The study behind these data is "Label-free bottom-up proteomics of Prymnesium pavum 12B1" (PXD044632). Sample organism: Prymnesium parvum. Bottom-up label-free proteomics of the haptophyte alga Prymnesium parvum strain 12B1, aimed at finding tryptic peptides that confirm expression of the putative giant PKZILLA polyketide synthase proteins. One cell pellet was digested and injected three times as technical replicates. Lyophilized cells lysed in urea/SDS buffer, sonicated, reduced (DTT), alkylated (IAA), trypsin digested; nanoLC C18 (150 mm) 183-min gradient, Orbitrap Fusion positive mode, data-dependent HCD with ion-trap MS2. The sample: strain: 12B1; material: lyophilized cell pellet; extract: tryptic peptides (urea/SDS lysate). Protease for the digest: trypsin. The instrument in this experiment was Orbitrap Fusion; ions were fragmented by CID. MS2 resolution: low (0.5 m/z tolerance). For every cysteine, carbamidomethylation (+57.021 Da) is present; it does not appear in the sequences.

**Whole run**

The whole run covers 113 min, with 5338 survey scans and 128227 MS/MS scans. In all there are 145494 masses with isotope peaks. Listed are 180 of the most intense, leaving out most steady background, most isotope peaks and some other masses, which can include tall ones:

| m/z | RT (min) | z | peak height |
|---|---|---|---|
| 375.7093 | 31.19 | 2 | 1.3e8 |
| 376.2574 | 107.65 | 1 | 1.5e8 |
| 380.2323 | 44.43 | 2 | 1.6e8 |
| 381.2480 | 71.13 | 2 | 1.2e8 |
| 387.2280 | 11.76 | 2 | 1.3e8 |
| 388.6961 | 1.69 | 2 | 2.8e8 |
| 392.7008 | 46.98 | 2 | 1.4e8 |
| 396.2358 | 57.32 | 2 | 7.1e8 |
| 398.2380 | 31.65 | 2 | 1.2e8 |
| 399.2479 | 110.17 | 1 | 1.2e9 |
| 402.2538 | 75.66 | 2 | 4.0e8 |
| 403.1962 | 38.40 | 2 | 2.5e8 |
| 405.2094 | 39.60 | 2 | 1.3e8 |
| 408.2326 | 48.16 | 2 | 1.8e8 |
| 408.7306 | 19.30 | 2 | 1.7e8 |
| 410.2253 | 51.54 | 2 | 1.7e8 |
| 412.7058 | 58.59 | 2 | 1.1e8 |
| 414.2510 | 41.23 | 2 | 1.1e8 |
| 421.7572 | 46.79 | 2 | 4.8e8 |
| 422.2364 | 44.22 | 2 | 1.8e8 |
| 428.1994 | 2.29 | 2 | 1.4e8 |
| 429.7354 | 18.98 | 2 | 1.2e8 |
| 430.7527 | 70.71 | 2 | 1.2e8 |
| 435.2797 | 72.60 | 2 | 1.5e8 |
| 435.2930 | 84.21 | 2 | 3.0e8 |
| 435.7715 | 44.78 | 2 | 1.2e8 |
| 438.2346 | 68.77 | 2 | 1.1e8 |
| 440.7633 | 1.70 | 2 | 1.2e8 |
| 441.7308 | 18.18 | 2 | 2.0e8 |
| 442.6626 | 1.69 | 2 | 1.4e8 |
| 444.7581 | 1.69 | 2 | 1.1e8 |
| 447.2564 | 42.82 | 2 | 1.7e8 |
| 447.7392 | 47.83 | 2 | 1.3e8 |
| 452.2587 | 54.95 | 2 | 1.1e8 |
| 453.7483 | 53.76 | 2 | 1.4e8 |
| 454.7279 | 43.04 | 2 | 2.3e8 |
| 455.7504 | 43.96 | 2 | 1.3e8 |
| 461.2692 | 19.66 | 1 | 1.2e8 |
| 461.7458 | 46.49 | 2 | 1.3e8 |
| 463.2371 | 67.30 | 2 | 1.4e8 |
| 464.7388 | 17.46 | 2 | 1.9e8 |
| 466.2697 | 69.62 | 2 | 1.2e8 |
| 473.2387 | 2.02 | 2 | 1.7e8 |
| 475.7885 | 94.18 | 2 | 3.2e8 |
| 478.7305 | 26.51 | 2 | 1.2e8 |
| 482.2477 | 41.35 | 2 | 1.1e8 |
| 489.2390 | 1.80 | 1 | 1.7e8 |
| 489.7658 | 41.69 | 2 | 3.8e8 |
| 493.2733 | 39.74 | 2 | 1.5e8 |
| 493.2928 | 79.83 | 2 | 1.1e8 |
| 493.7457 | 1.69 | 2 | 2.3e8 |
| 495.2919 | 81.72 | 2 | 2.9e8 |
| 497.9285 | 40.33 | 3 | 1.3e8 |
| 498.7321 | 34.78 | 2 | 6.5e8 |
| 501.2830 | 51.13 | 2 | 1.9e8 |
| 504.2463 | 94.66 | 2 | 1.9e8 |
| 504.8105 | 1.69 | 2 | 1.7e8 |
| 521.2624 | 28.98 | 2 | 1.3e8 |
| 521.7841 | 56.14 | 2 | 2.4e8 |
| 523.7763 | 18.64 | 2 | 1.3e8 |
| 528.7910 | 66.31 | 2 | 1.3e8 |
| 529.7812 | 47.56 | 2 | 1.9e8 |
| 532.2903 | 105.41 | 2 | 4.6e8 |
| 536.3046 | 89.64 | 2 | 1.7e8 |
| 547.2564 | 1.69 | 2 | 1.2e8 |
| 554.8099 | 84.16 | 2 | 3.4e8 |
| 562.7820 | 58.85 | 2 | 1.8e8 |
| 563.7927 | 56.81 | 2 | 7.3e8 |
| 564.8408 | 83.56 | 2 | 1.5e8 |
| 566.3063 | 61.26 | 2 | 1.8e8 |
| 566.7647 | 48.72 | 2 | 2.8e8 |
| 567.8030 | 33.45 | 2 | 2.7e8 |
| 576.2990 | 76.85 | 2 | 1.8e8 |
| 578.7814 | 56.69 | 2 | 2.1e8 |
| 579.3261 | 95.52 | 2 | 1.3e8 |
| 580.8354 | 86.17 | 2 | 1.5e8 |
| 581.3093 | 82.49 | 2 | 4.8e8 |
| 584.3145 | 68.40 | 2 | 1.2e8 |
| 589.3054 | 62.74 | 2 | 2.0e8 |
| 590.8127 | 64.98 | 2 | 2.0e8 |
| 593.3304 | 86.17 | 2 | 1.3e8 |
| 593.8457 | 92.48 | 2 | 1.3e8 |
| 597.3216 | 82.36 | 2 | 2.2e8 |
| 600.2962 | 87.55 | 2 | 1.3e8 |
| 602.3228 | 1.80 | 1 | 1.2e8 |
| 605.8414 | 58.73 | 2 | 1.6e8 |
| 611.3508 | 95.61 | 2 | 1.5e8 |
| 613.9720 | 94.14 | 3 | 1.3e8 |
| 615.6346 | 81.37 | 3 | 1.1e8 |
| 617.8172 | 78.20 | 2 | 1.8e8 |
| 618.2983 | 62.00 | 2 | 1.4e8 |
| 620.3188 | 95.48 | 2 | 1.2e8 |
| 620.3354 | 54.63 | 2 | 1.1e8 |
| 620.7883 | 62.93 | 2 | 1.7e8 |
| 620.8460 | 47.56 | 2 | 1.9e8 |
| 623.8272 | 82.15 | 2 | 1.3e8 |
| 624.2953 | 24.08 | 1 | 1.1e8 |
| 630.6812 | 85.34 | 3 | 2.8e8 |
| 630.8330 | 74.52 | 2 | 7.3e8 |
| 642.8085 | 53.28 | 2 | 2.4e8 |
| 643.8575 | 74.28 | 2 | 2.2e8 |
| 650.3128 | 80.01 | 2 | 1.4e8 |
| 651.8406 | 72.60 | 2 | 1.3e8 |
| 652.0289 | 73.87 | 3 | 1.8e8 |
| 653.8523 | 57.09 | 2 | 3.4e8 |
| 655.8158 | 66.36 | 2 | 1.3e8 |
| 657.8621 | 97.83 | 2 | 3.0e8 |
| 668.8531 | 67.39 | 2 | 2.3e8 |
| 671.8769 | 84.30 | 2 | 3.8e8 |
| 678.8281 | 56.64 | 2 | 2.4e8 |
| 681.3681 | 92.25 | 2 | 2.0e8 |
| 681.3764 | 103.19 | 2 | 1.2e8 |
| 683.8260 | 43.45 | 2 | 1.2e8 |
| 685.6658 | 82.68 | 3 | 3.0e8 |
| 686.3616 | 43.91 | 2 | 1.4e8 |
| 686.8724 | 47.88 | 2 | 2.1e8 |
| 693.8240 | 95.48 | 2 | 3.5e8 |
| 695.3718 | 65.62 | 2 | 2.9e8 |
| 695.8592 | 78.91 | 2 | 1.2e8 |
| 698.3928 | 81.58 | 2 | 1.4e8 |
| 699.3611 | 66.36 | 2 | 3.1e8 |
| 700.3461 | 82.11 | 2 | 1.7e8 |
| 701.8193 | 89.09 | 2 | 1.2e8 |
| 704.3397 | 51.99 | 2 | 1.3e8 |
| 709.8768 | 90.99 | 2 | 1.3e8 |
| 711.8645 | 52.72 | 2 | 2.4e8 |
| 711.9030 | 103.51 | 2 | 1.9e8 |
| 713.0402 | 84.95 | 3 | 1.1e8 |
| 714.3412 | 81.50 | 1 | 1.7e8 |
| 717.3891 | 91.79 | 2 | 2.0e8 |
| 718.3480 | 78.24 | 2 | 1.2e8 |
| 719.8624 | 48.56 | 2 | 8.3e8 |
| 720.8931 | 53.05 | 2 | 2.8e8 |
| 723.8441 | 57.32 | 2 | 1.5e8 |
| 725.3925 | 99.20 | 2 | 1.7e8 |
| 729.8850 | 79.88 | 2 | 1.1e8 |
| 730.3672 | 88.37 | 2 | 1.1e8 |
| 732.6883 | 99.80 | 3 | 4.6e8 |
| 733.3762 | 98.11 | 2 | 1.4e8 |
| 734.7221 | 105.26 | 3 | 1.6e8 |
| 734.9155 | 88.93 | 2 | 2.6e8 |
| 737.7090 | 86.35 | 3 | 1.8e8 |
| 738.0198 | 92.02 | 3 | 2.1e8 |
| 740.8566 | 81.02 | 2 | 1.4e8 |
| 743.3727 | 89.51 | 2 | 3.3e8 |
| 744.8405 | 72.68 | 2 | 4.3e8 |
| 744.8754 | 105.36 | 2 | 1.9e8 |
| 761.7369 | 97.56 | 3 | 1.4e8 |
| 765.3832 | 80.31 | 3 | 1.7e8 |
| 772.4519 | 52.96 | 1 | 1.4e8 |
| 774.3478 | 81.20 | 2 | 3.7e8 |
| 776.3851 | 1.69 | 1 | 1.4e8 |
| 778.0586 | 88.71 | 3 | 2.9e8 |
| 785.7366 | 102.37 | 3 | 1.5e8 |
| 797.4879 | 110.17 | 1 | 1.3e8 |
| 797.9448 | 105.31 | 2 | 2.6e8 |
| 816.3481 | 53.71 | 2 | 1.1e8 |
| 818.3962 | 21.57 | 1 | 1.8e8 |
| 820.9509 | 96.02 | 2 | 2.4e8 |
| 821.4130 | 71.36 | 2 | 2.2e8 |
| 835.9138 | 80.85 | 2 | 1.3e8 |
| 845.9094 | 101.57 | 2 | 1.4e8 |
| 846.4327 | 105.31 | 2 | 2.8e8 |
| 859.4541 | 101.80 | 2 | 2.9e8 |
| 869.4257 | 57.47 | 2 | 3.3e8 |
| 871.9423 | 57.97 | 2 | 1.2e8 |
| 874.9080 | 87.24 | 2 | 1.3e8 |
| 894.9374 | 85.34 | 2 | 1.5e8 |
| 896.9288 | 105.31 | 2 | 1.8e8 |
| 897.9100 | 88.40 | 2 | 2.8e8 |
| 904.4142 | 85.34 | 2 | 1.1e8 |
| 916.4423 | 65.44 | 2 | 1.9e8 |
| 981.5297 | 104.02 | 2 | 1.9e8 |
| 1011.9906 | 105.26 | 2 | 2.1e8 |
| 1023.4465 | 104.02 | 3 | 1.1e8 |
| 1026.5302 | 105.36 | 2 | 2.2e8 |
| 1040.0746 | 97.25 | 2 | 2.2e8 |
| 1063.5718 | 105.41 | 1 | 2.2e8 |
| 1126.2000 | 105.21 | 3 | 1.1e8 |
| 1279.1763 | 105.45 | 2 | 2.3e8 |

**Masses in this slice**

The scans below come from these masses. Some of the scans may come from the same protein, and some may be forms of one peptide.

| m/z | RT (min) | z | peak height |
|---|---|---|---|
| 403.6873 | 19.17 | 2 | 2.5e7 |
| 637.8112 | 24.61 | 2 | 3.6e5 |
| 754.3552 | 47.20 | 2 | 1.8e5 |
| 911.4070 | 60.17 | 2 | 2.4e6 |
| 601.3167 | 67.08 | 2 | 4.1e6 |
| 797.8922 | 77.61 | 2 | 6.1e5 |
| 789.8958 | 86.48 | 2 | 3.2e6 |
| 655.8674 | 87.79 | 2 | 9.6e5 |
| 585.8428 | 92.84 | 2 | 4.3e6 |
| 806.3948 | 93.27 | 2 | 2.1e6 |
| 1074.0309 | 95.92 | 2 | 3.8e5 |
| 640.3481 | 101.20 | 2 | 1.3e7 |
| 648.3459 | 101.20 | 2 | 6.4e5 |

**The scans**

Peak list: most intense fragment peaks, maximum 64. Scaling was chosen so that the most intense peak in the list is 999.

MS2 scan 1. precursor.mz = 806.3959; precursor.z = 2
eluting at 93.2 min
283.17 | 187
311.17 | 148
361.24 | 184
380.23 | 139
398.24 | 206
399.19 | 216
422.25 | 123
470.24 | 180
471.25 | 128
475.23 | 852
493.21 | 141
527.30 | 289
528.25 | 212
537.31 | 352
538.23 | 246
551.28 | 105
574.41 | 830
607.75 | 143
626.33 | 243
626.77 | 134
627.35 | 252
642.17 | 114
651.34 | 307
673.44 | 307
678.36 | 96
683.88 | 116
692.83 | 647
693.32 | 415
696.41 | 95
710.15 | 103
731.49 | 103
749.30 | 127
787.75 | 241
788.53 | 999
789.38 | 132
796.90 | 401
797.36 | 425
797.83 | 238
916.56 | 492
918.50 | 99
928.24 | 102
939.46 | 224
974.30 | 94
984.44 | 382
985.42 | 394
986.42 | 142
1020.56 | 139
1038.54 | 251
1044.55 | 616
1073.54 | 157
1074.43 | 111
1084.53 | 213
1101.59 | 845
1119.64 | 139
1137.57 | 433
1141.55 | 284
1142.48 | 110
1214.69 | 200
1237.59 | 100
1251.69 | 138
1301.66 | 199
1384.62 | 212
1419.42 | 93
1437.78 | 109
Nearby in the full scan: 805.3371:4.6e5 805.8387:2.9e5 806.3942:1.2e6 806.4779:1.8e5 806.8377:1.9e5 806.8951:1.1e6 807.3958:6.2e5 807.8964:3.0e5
Ranked matches:
#1 FYSLGQQDVVNWR, near certain
Protein: Uncharacterized protein (AB1Y20_001363, A0AB34KCC6)
Peak identities: 788.53 [y6], 475.23 [y3], 1101.59 [y9], 574.41 [y4], 1044.55 [y8], 916.56 [y7], 1137.57 [b10], 797.36 [p-H2O^2], 651.34 [y11^2], 673.44 [y5], 1038.54 [b9], 939.46 [b8], 1084.53 [y9-NH3], 398.24 [b3], 1214.69 [y10], 1301.66 [y11], 283.17 [a2], 361.24 [y2], 311.17 [b2], 493.21 [b4-H2O], 380.23 [b3-H2O], 1020.56 [b9-H2O], 1119.64 [b10-H2O], 1251.69 [b11], 789.38 [y6 iso1], 1437.78 [b12], 551.28 [y9^2 or b5-NH3], 678.36 [b6-H2O], 696.41 [b6]

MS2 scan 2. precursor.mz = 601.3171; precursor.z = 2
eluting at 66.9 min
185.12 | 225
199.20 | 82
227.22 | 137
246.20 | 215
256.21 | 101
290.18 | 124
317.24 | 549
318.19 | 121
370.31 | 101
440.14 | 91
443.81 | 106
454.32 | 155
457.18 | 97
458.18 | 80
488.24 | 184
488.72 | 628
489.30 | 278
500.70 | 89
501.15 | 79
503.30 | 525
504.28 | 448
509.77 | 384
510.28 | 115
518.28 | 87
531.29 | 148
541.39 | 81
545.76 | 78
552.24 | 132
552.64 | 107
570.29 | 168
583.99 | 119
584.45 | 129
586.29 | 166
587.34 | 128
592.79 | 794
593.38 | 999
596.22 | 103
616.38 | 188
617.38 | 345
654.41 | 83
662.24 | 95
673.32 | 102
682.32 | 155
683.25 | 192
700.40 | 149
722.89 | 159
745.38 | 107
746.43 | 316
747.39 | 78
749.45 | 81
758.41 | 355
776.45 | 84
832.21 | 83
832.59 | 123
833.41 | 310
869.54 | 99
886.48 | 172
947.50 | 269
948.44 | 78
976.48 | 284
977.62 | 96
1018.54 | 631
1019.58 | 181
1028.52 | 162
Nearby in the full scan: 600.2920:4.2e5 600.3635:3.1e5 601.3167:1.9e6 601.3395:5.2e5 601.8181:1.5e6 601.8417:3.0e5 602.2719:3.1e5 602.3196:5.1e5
Ranked matches:
#1 LAANSEIWAAR, near certain
Protein: Uncharacterized protein (AB1Y20_001363, A0AB34KCC6)
Peak identities: 317.24 [y3], 503.30 [y4], 185.12 [b2], 246.20 [y2], 616.38 [y5], 586.29 [b6], 682.32 [b7-NH3], 832.59 [y7], 745.38 [y6], 256.21 [b3], 370.31 [b4], 457.18 [b5], 440.14 [b5-NH3]

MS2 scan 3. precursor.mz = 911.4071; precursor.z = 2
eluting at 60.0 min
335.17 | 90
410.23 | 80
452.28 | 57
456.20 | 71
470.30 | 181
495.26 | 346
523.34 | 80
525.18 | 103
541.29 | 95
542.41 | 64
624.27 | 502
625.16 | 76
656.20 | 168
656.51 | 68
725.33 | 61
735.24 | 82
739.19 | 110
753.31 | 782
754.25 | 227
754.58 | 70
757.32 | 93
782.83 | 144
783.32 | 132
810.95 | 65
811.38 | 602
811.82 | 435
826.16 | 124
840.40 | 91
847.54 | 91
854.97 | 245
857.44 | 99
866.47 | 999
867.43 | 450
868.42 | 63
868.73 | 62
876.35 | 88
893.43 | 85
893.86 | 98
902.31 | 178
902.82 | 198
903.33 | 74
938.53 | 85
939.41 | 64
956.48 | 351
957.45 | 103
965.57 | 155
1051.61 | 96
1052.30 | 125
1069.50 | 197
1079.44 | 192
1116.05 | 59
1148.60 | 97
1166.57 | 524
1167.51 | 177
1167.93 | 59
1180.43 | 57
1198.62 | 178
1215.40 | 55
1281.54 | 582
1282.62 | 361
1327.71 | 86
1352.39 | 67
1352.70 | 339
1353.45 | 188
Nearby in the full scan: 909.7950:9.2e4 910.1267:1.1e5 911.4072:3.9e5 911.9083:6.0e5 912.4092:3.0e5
Ranked matches:
#1 ISGPDADSNVIEECTSK, near certain
Protein: Uncharacterized protein (AB1Y20_001363, A0AB34KCC6)
Peak identities: 866.47 [y7], 753.31 [y6], 811.38 [y15^2], 1281.54 [y11], 1166.57 [y10], 624.27 [y5], 867.43 [y7 iso1], 1282.62 [y11 iso1], 956.48 [b10], 495.26 [y4], 1352.70 [y12], 854.97 [y16^2], 754.25 [y6 iso1], 1069.50 [b11], 1079.44 [y9], 470.30 [b5], 1198.62 [b12], 902.31 [p-H2O^2], 1167.51 [y10 iso1], 656.20 [b7], 965.57 [y8], 782.83 [y14^2], 957.45 [b10 iso1], 857.44 [b9], 1148.60 [y10-H2O], 1051.61 [b11-H2O], 541.29 [b6], 840.40 [b9-NH3], 335.17 [y3], 1327.71 [b13], 938.53 [b10-H2O], 735.24 [y6-H2O], 523.34 [b6-H2O], 625.16 [y5 iso1], 725.33 [b8-H2O], 452.28 [b5-H2O]

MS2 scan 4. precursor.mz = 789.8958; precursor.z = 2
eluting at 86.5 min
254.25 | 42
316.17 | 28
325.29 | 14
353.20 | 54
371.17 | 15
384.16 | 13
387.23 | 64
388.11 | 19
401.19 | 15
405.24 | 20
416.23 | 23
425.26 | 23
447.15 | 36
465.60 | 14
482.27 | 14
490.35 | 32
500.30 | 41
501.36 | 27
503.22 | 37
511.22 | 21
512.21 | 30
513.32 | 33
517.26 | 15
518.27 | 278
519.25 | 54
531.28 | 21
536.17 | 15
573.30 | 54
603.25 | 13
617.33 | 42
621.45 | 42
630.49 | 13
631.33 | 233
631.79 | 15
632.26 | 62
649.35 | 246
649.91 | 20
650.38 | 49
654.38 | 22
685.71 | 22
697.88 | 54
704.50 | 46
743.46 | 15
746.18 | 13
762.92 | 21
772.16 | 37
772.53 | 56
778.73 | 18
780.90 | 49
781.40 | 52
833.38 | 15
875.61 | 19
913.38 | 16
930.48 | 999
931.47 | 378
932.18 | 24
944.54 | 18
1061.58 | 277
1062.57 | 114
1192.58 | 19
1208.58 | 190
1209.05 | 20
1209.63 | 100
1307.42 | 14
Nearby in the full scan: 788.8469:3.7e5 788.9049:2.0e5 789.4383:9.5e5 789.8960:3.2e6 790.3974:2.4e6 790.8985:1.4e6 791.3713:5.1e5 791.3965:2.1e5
Ranked matches:
#1 ALSVFMPESNSLQR, near certain
Protein: Uncharacterized protein (AB1Y20_001363, A0AB34KCC6)
Peak identities: 930.48 [y8], 931.47 [y8 iso1], 518.27 [b5], 1061.58 [y9], 649.35 [b6], 631.33 [b6-H2O], 1208.58 [y10], 1062.57 [y9 iso1], 697.88 [y12^2], 519.25 [b5 iso1], 353.20 [b4-H2O], 780.90 [p-H2O^2], 704.50 [y6], 621.45 [a6], 617.33 [y5], 254.25 [b3-H2O], 500.30 [b5-H2O], 503.22 [y4], 490.35 [a5], 416.23 [y3], 654.38 [y11^2], 531.28 [y9^2]

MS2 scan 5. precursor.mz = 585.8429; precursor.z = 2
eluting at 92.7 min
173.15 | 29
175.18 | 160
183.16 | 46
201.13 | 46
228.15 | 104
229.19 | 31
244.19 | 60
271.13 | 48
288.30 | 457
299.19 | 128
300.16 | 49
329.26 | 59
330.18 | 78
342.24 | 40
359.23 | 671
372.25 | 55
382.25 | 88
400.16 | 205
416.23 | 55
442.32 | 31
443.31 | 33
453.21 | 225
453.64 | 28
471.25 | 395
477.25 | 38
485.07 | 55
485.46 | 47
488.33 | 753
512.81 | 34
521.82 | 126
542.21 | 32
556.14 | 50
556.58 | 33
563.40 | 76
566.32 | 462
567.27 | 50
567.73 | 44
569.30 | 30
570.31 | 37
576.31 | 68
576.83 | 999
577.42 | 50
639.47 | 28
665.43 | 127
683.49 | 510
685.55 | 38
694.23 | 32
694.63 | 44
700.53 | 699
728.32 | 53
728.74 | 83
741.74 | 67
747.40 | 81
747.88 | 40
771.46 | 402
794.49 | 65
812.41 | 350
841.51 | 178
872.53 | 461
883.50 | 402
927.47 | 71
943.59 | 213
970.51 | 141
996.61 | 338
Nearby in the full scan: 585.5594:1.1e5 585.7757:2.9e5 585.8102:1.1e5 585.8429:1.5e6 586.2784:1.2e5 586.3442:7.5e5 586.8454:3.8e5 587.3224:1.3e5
Ranked matches:
#1 GAVATALVEALR, near certain
Protein: Uncharacterized protein (AB1Y20_001363, A0AB34KCC6)
Peak identities: 576.83 [p-H2O^2], 488.33 [y4], 700.53 [y6], 359.23 [y3], 683.49 [b8], 566.32 [b7-H2O], 872.53 [y8], 288.30 [y2], 771.46 [y7], 883.50 [b10], 471.25 [b6], 812.41 [b9], 996.61 [b11], 453.21 [b6-H2O], 943.59 [y9], 400.16 [b5], 175.18 [y1], 299.19 [b4], 665.43 [b8-H2O], 521.82 [y10^2], 228.15 [b3], 382.25 [b5-H2O], 794.49 [b9-H2O], 372.25 [a5], 567.27 [b7-H2O iso1], 570.31 [y5-NH3], 443.31 [a6], 569.30 [y5-H2O]

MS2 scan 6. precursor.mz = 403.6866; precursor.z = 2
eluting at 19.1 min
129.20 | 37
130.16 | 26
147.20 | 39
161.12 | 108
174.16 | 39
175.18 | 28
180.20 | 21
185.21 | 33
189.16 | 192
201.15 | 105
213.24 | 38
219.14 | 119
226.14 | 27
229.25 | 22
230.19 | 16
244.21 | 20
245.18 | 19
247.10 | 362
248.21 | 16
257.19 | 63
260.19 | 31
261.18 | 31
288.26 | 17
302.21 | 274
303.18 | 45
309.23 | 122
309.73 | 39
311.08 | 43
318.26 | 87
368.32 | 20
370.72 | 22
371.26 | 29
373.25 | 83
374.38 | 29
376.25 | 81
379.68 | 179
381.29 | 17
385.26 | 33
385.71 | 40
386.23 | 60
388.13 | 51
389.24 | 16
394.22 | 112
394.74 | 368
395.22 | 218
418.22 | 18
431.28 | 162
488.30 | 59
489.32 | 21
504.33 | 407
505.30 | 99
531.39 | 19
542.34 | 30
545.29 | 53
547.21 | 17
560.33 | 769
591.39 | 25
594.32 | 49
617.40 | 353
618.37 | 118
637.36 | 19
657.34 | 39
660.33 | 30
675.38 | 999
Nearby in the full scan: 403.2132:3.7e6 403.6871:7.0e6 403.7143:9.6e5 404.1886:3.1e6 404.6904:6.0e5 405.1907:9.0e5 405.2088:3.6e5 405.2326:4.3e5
Ranked matches:
#1 MDEGNLK, near certain
Protein: Chloroplast light harvesting protein (AB1Y20_023209, A0AB34JGA7)
Peak identities: 675.38 [y6], 560.33 [y5], 394.74 [p-H2O^2], 247.10 [b2], 431.28 [y4], 219.14 [a2], 376.25 [b3], 147.20 [y1], 657.34 [y6-H2O], 129.20 [y1-H2O], 260.19 [y2], 660.33 [b6], 542.34 [y5-H2O], 547.21 [b5]

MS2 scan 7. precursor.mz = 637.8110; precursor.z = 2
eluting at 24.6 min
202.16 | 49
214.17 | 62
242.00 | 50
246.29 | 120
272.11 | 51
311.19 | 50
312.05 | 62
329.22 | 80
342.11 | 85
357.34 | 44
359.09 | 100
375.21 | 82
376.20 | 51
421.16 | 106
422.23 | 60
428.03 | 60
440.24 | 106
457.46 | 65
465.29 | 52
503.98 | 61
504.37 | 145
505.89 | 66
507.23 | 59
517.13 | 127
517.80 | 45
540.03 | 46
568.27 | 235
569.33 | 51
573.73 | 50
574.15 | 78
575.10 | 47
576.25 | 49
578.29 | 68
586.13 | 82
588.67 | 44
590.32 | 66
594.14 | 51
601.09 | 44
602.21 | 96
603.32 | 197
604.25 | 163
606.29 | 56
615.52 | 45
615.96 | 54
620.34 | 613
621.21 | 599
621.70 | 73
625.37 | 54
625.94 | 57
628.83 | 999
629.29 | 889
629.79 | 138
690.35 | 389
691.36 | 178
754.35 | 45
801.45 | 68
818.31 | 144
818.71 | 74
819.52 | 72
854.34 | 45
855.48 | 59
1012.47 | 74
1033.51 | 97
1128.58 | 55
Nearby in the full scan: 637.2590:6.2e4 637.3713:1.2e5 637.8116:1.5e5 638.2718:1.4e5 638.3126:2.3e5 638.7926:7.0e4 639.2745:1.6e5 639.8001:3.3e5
Ranked matches:
#1 QLSQQGEEEVK, near certain
Protein: RecF/RecN/SMC N-terminal domain-containing protein (AB1Y20_023134, A0AB34JFV5)
Peak identities: 628.83 [p-H2O^2], 690.35 [y6], 568.27 [b5-NH3], 691.36 [y6 iso1], 504.37 [y4], 818.31 [y7], 517.13 [y9^2], 246.29 [y2], 440.24 [b4-NH3], 1033.51 [y9], 375.21 [y3], 329.22 [b3], 1012.47 [b9-NH3], 801.45 [y7-NH3], 214.17 [a2], 625.37 [b6-NH3], 569.33 [b5-NH3 iso1], 311.19 [b3-H2O], 754.35 [b7-NH3]

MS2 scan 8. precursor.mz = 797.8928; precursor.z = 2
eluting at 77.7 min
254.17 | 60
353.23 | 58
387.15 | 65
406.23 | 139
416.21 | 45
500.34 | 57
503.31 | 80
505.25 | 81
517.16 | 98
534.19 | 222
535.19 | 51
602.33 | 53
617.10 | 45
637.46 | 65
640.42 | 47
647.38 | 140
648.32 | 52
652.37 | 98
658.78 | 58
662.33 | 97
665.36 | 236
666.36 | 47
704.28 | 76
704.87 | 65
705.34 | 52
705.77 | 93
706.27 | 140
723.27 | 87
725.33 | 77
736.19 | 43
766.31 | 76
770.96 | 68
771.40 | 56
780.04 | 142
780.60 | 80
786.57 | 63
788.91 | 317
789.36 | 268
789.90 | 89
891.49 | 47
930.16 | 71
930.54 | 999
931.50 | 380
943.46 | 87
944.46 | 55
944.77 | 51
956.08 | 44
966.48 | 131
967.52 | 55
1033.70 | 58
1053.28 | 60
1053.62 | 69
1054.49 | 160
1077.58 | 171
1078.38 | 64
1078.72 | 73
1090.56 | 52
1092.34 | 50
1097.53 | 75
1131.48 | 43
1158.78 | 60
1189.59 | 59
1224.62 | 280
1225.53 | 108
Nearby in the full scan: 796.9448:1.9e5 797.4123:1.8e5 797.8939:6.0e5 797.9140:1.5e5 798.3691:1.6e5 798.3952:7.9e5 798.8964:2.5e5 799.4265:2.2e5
Against scan 4, the neutral mass is about 15.99 Da heavier. Recurring here: that scan's y3, y4, y6 and y8. Moved by the same mass, divided by the ion's charge: that scan's b6 to 665.36, y9 to 1077.58, y10 to 1224.62, y11^2 to 662.33, y12^2 to 705.77.
Ranked matches:
#1 ALSVFM[Oxidation]PESNSLQR, near certain
Protein: Uncharacterized protein (AB1Y20_001363, A0AB34KCC6)
Peak identities: 930.54 [y8], 931.50 [y8 iso1], 788.91 [p-H2O^2], 1224.62 [y10], 665.36 [b6], 1077.58 [y9], 647.38 [b6-H2O], 1225.53 [y10 iso1], 662.33 [y11^2], 705.77 [y12^2], 503.31 [y4], 704.28 [y6], 637.46 [a6], 254.17 [b3-H2O], 353.23 [b4-H2O], 500.34 [b5-H2O], 891.49 [b8], 666.36 [b6 iso1], 416.21 [y3]

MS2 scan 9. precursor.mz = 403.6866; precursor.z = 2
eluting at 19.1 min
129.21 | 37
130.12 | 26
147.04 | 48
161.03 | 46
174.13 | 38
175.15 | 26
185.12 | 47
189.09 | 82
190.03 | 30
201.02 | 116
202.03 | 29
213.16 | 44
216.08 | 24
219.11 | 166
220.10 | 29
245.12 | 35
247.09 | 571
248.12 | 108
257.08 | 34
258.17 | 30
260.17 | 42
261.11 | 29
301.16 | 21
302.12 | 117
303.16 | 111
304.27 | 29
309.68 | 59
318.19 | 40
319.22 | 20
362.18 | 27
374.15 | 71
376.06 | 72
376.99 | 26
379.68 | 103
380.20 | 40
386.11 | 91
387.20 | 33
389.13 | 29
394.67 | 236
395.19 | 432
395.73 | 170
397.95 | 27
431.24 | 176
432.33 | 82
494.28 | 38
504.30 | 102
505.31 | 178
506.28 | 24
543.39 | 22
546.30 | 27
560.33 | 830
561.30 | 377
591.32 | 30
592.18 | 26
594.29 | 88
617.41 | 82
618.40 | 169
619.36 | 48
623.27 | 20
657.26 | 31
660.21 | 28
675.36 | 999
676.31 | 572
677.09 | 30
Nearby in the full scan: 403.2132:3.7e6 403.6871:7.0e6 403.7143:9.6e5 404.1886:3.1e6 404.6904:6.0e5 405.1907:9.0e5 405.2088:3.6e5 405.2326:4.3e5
The same precursor as scan 6 and at about the same time. The peaks in common include that scan's b2, b3, b6, y1, y2, y4, y5 and y6.
Ranked matches:
#1 MDEGNLK, near certain
Protein: Chloroplast light harvesting protein (AB1Y20_023209, A0AB34JGA7)
Peak identities: 675.36 [y6], 560.33 [y5], 676.31 [y6 iso1], 247.09 [b2], 561.30 [y5 iso1], 394.67 [p-H2O^2], 431.24 [y4], 219.11 [a2], 376.06 [b3], 374.15 [y3], 147.04 [y1], 260.17 [y2], 660.21 [b6], 376.99 [b3 iso1]

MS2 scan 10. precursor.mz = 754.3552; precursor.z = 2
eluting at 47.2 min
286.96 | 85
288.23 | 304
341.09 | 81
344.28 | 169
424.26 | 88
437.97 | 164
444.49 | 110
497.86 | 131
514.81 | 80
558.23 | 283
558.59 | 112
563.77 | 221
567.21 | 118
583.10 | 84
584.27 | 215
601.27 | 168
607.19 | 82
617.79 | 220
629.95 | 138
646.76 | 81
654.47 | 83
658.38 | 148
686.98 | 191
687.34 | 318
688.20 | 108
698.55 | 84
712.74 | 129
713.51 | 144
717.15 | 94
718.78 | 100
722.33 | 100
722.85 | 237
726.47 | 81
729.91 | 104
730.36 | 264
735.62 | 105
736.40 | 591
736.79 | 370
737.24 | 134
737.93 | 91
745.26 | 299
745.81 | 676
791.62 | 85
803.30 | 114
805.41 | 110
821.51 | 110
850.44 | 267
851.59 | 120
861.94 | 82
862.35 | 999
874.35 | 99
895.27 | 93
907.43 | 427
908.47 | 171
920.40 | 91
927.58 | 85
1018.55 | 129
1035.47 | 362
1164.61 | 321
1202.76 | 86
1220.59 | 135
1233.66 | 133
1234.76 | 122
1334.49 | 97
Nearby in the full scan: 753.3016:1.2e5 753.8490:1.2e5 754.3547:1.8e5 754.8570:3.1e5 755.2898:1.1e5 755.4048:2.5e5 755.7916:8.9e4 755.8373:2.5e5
Ranked matches:
#1 GTGQEQGYENGVLR, near certain
Protein: RecF/RecN/SMC N-terminal domain-containing protein (AB1Y20_023134, A0AB34JFV5)
Peak identities: 745.81 [p-H2O^2], 907.43 [y8], 1035.47 [y9], 1164.61 [y10], 687.34 [y6], 288.23 [y2], 558.23 [y5], 850.44 [y7], 584.27 [b6-NH3], 908.47 [y8 iso1], 344.28 [b4], 601.27 [b6], 658.38 [b7], 1220.59 [b12], 851.59 [y7 iso1], 803.30 [b8-H2O], 688.20 [y6 iso1]

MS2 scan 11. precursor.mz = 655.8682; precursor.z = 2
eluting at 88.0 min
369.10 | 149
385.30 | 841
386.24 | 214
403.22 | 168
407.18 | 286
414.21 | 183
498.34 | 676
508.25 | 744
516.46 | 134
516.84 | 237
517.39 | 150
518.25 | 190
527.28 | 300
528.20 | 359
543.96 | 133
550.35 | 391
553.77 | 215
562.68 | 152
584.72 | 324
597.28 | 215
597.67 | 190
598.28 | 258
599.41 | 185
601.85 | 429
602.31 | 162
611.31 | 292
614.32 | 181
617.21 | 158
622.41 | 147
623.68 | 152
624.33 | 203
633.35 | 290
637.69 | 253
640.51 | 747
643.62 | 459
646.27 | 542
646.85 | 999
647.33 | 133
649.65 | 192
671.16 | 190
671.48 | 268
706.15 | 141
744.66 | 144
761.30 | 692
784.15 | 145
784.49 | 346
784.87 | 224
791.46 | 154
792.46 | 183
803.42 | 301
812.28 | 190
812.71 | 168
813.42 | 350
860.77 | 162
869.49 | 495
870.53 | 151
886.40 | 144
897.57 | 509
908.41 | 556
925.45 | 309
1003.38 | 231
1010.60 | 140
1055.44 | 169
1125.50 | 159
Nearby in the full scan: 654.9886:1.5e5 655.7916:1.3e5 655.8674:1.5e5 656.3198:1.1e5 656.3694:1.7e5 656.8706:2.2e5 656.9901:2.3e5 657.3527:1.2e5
Ranked matches:
#1 VSNLLIYTPYK, near certain
Protein: 5'-nucleotidase (AB1Y20_017435, A0AB34JMN9)
Peak identities: 646.85 [p-H2O^2], 640.51 [b6], 508.25 [y4], 897.57 [y7], 784.49 [y6], 803.42 [b7], 527.28 [b5], 407.18 [y3], 671.48 [y5], 414.21 [b4], 622.41 [b6-H2O], 1010.60 [y8]

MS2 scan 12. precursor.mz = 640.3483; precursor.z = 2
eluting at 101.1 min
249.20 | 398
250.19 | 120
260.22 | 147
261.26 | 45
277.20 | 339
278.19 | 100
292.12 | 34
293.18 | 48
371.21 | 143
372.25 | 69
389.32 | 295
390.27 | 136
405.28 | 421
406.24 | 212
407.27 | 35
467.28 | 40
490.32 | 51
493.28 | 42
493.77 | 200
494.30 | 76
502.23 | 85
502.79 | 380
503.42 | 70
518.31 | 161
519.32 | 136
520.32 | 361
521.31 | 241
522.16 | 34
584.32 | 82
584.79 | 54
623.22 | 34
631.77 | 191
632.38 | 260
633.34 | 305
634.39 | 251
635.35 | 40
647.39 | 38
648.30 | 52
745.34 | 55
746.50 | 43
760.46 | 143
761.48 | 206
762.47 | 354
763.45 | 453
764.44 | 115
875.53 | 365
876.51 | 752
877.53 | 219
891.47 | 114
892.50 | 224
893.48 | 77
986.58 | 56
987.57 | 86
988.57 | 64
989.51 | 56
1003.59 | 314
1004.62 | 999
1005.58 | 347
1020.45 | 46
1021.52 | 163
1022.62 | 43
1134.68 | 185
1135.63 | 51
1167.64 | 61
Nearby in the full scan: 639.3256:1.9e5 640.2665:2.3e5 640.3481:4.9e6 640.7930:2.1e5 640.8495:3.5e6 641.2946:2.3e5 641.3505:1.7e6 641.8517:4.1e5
Ranked matches:
#1 LYQLELMELK, near certain
Protein: Chloroplast light harvesting protein (AB1Y20_023209, A0AB34JGA7)
Peak identities: 405.28 [b3], 249.20 [a2], 875.53 [y7], 520.32 [y4], 762.47 [y6], 277.20 [b2], 1003.59 [y8], 633.34 [y5], 389.32 [y3], 518.31 [b4], 260.22 [y2], 371.21 [y3-H2O], 760.46 [b6], 891.47 [b7], 502.23 [y8^2 or y4-H2O], 986.58 [y8-NH3], 745.34 [y6-NH3], 490.32 [a4], 1020.45 [b8], 493.28 [y8-H2O^2], 647.39 [b5]

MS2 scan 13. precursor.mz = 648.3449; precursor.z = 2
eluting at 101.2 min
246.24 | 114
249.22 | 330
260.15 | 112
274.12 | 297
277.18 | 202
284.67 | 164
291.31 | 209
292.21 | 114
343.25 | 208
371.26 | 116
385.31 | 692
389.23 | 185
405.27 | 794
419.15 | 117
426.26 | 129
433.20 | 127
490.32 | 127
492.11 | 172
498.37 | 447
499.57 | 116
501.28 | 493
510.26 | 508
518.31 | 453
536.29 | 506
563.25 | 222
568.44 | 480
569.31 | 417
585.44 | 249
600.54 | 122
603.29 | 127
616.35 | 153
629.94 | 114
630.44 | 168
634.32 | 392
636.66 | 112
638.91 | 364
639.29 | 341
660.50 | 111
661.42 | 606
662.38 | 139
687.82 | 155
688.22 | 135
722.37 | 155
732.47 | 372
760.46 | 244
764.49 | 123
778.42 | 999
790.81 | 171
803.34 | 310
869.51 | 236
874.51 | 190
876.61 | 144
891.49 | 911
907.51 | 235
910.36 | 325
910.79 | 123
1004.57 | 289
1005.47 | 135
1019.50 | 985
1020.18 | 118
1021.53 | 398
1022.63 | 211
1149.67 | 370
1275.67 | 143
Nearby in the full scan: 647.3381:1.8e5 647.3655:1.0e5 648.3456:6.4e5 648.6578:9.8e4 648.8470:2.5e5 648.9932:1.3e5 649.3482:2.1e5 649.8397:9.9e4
Against scan 12, the neutral mass is about 15.99 Da heavier. Recurring here: scan 12's b2, b3, b4, b6, y2 and y3. Moved by the same mass: scan 12's b7 to 907.51, y4 to 536.29, y6 to 778.42, y7 to 891.49, y8 to 1019.50.
Ranked matches:
#1 LYQLELM[Oxidation]ELK, near certain
Protein: Chloroplast light harvesting protein (AB1Y20_023209, A0AB34JGA7)
Peak identities: 778.42 [y6], 1019.50 [y8], 891.49 [y7], 405.27 [b3], 510.26 [y8^2], 536.29 [y4], 501.28 [b4-NH3], 518.31 [b4], 1149.67 [b9], 639.29 [p-H2O^2], 249.22 [a2], 760.46 [b6], 907.51 [b7], 277.18 [b2], 874.51 [y7-NH3], 389.23 [y3], 490.32 [a4], 371.26 [y3-H2O], 260.15 [y2]

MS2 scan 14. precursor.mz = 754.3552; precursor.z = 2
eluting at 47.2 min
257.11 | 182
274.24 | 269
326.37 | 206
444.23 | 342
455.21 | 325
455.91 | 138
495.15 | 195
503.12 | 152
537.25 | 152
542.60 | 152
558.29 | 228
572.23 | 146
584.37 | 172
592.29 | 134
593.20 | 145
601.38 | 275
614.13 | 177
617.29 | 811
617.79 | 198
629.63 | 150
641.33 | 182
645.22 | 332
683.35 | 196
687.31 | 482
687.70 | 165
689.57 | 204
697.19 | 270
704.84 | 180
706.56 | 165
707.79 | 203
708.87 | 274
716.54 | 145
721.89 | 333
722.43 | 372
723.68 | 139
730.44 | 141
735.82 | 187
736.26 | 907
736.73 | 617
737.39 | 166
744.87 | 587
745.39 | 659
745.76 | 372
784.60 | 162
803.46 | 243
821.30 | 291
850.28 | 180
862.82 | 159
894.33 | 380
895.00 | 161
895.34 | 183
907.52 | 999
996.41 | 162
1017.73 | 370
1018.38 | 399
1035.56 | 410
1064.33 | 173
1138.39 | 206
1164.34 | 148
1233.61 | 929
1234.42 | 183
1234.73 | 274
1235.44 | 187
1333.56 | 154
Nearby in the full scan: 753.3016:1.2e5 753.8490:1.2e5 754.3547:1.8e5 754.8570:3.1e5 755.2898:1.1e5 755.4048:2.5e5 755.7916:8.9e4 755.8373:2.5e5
Same precursor as scan 10 and at about the same time. Recurring here: that scan's b6, y5, y6, y7, y8, y9 and y10.
Ranked matches:
#1 GTGQEQGYENGVLR, near certain
Protein: RecF/RecN/SMC N-terminal domain-containing protein (AB1Y20_023134, A0AB34JFV5)
Peak identities: 907.52 [y8], 745.39 [p-H2O^2], 687.31 [y6], 1035.56 [y9], 444.23 [y4], 455.21 [b5-H2O], 821.30 [b8], 601.38 [b6], 803.46 [b8-H2O], 558.29 [y5], 641.33 [b7-NH3], 850.28 [y7], 1064.33 [b10], 584.37 [b6-NH3], 1333.56 [b13], 1164.34 [y10]

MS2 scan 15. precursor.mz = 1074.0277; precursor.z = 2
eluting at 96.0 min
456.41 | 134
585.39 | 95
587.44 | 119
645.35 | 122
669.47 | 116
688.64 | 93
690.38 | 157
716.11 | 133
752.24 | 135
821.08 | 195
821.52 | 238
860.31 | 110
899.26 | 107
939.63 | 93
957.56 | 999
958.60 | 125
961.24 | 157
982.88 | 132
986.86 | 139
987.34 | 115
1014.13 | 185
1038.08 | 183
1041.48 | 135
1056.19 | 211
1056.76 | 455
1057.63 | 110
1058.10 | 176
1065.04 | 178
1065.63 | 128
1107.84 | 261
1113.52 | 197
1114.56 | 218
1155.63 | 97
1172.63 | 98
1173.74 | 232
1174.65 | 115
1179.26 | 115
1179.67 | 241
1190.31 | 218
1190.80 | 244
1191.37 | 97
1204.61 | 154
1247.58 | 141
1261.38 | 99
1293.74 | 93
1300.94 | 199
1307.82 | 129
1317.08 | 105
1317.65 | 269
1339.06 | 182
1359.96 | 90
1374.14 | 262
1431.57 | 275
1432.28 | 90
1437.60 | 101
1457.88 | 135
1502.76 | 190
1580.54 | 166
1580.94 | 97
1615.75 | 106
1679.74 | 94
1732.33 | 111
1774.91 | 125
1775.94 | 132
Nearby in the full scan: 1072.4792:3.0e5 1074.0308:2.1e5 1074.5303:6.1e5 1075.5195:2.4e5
Ranked matches:
#1 YPAAELAGNFGVPAVTTDPEK, very likely
Protein: Chloroplast light harvesting protein (AB1Y20_023209, A0AB34JGA7)
Peak identities: 957.56 [y9], 1056.76 [y10], 1431.57 [y14], 1113.52 [y11], 1502.76 [y15], 1065.04 [p-H2O^2], 690.38 [y6], 1457.88 [b15], 1775.94 [b18 iso1], 958.60 [y9 iso1], 1774.91 [b18], 645.35 [b6], 860.31 [y8], 1057.63 [y10 iso1], 1615.75 [y16], 1172.63 [b12-H2O]

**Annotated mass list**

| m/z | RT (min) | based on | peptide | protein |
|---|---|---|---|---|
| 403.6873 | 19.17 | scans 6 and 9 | MDEGNLK | Chloroplast light harvesting protein (A0AB34JGA7) |
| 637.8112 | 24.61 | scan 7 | QLSQQGEEEVK | RecF/RecN/SMC N-terminal domain-containing protein (A0AB34JFV5) |
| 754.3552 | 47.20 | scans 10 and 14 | GTGQEQGYENGVLR | RecF/RecN/SMC N-terminal domain-containing protein (A0AB34JFV5) |
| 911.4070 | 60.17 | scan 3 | ISGPDADSNVIEECTSK | Uncharacterized protein (A0AB34KCC6) |
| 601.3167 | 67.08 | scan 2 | LAANSEIWAAR | Uncharacterized protein (A0AB34KCC6) |
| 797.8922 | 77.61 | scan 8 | ALSVFM[Oxidation]PESNSLQR | Uncharacterized protein (A0AB34KCC6) |
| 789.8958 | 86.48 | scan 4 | ALSVFMPESNSLQR | Uncharacterized protein (A0AB34KCC6) |
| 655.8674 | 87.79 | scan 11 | VSNLLIYTPYK | 5'-nucleotidase (A0AB34JMN9) |
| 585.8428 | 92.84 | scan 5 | GAVATALVEALR | Uncharacterized protein (A0AB34KCC6) |
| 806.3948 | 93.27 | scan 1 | FYSLGQQDVVNWR | Uncharacterized protein (A0AB34KCC6) |
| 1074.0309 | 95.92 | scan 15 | YPAAELAGNFGVPAVTTDPEK | Chloroplast light harvesting protein (A0AB34JGA7) |
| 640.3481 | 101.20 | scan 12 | LYQLELMELK | Chloroplast light harvesting protein (A0AB34JGA7) |
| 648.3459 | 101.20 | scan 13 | LYQLELM[Oxidation]ELK | Chloroplast light harvesting protein (A0AB34JGA7) |

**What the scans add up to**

- Scans 1, 2, 3, 4, 5 and 8: 5 peptides of Uncharacterized protein (AB1Y20_001363, A0AB34KCC6). These scans cover residues 94-110, 128-141, 163-173, 229-241 and 285-296 of its 329 residues.
- Scans 6, 9, 12, 13 and 15: 3 peptides of Chloroplast light harvesting protein (AB1Y20_023209, A0AB34JGA7). These scans cover residues 54-60 and 140-170 of its 197 residues.
- Scans 7, 10 and 14: 2 peptides of RecF/RecN/SMC N-terminal domain-containing protein (AB1Y20_023134, A0AB34JFV5). These scans cover residues 36-49 and 342-352 of its 1094 residues.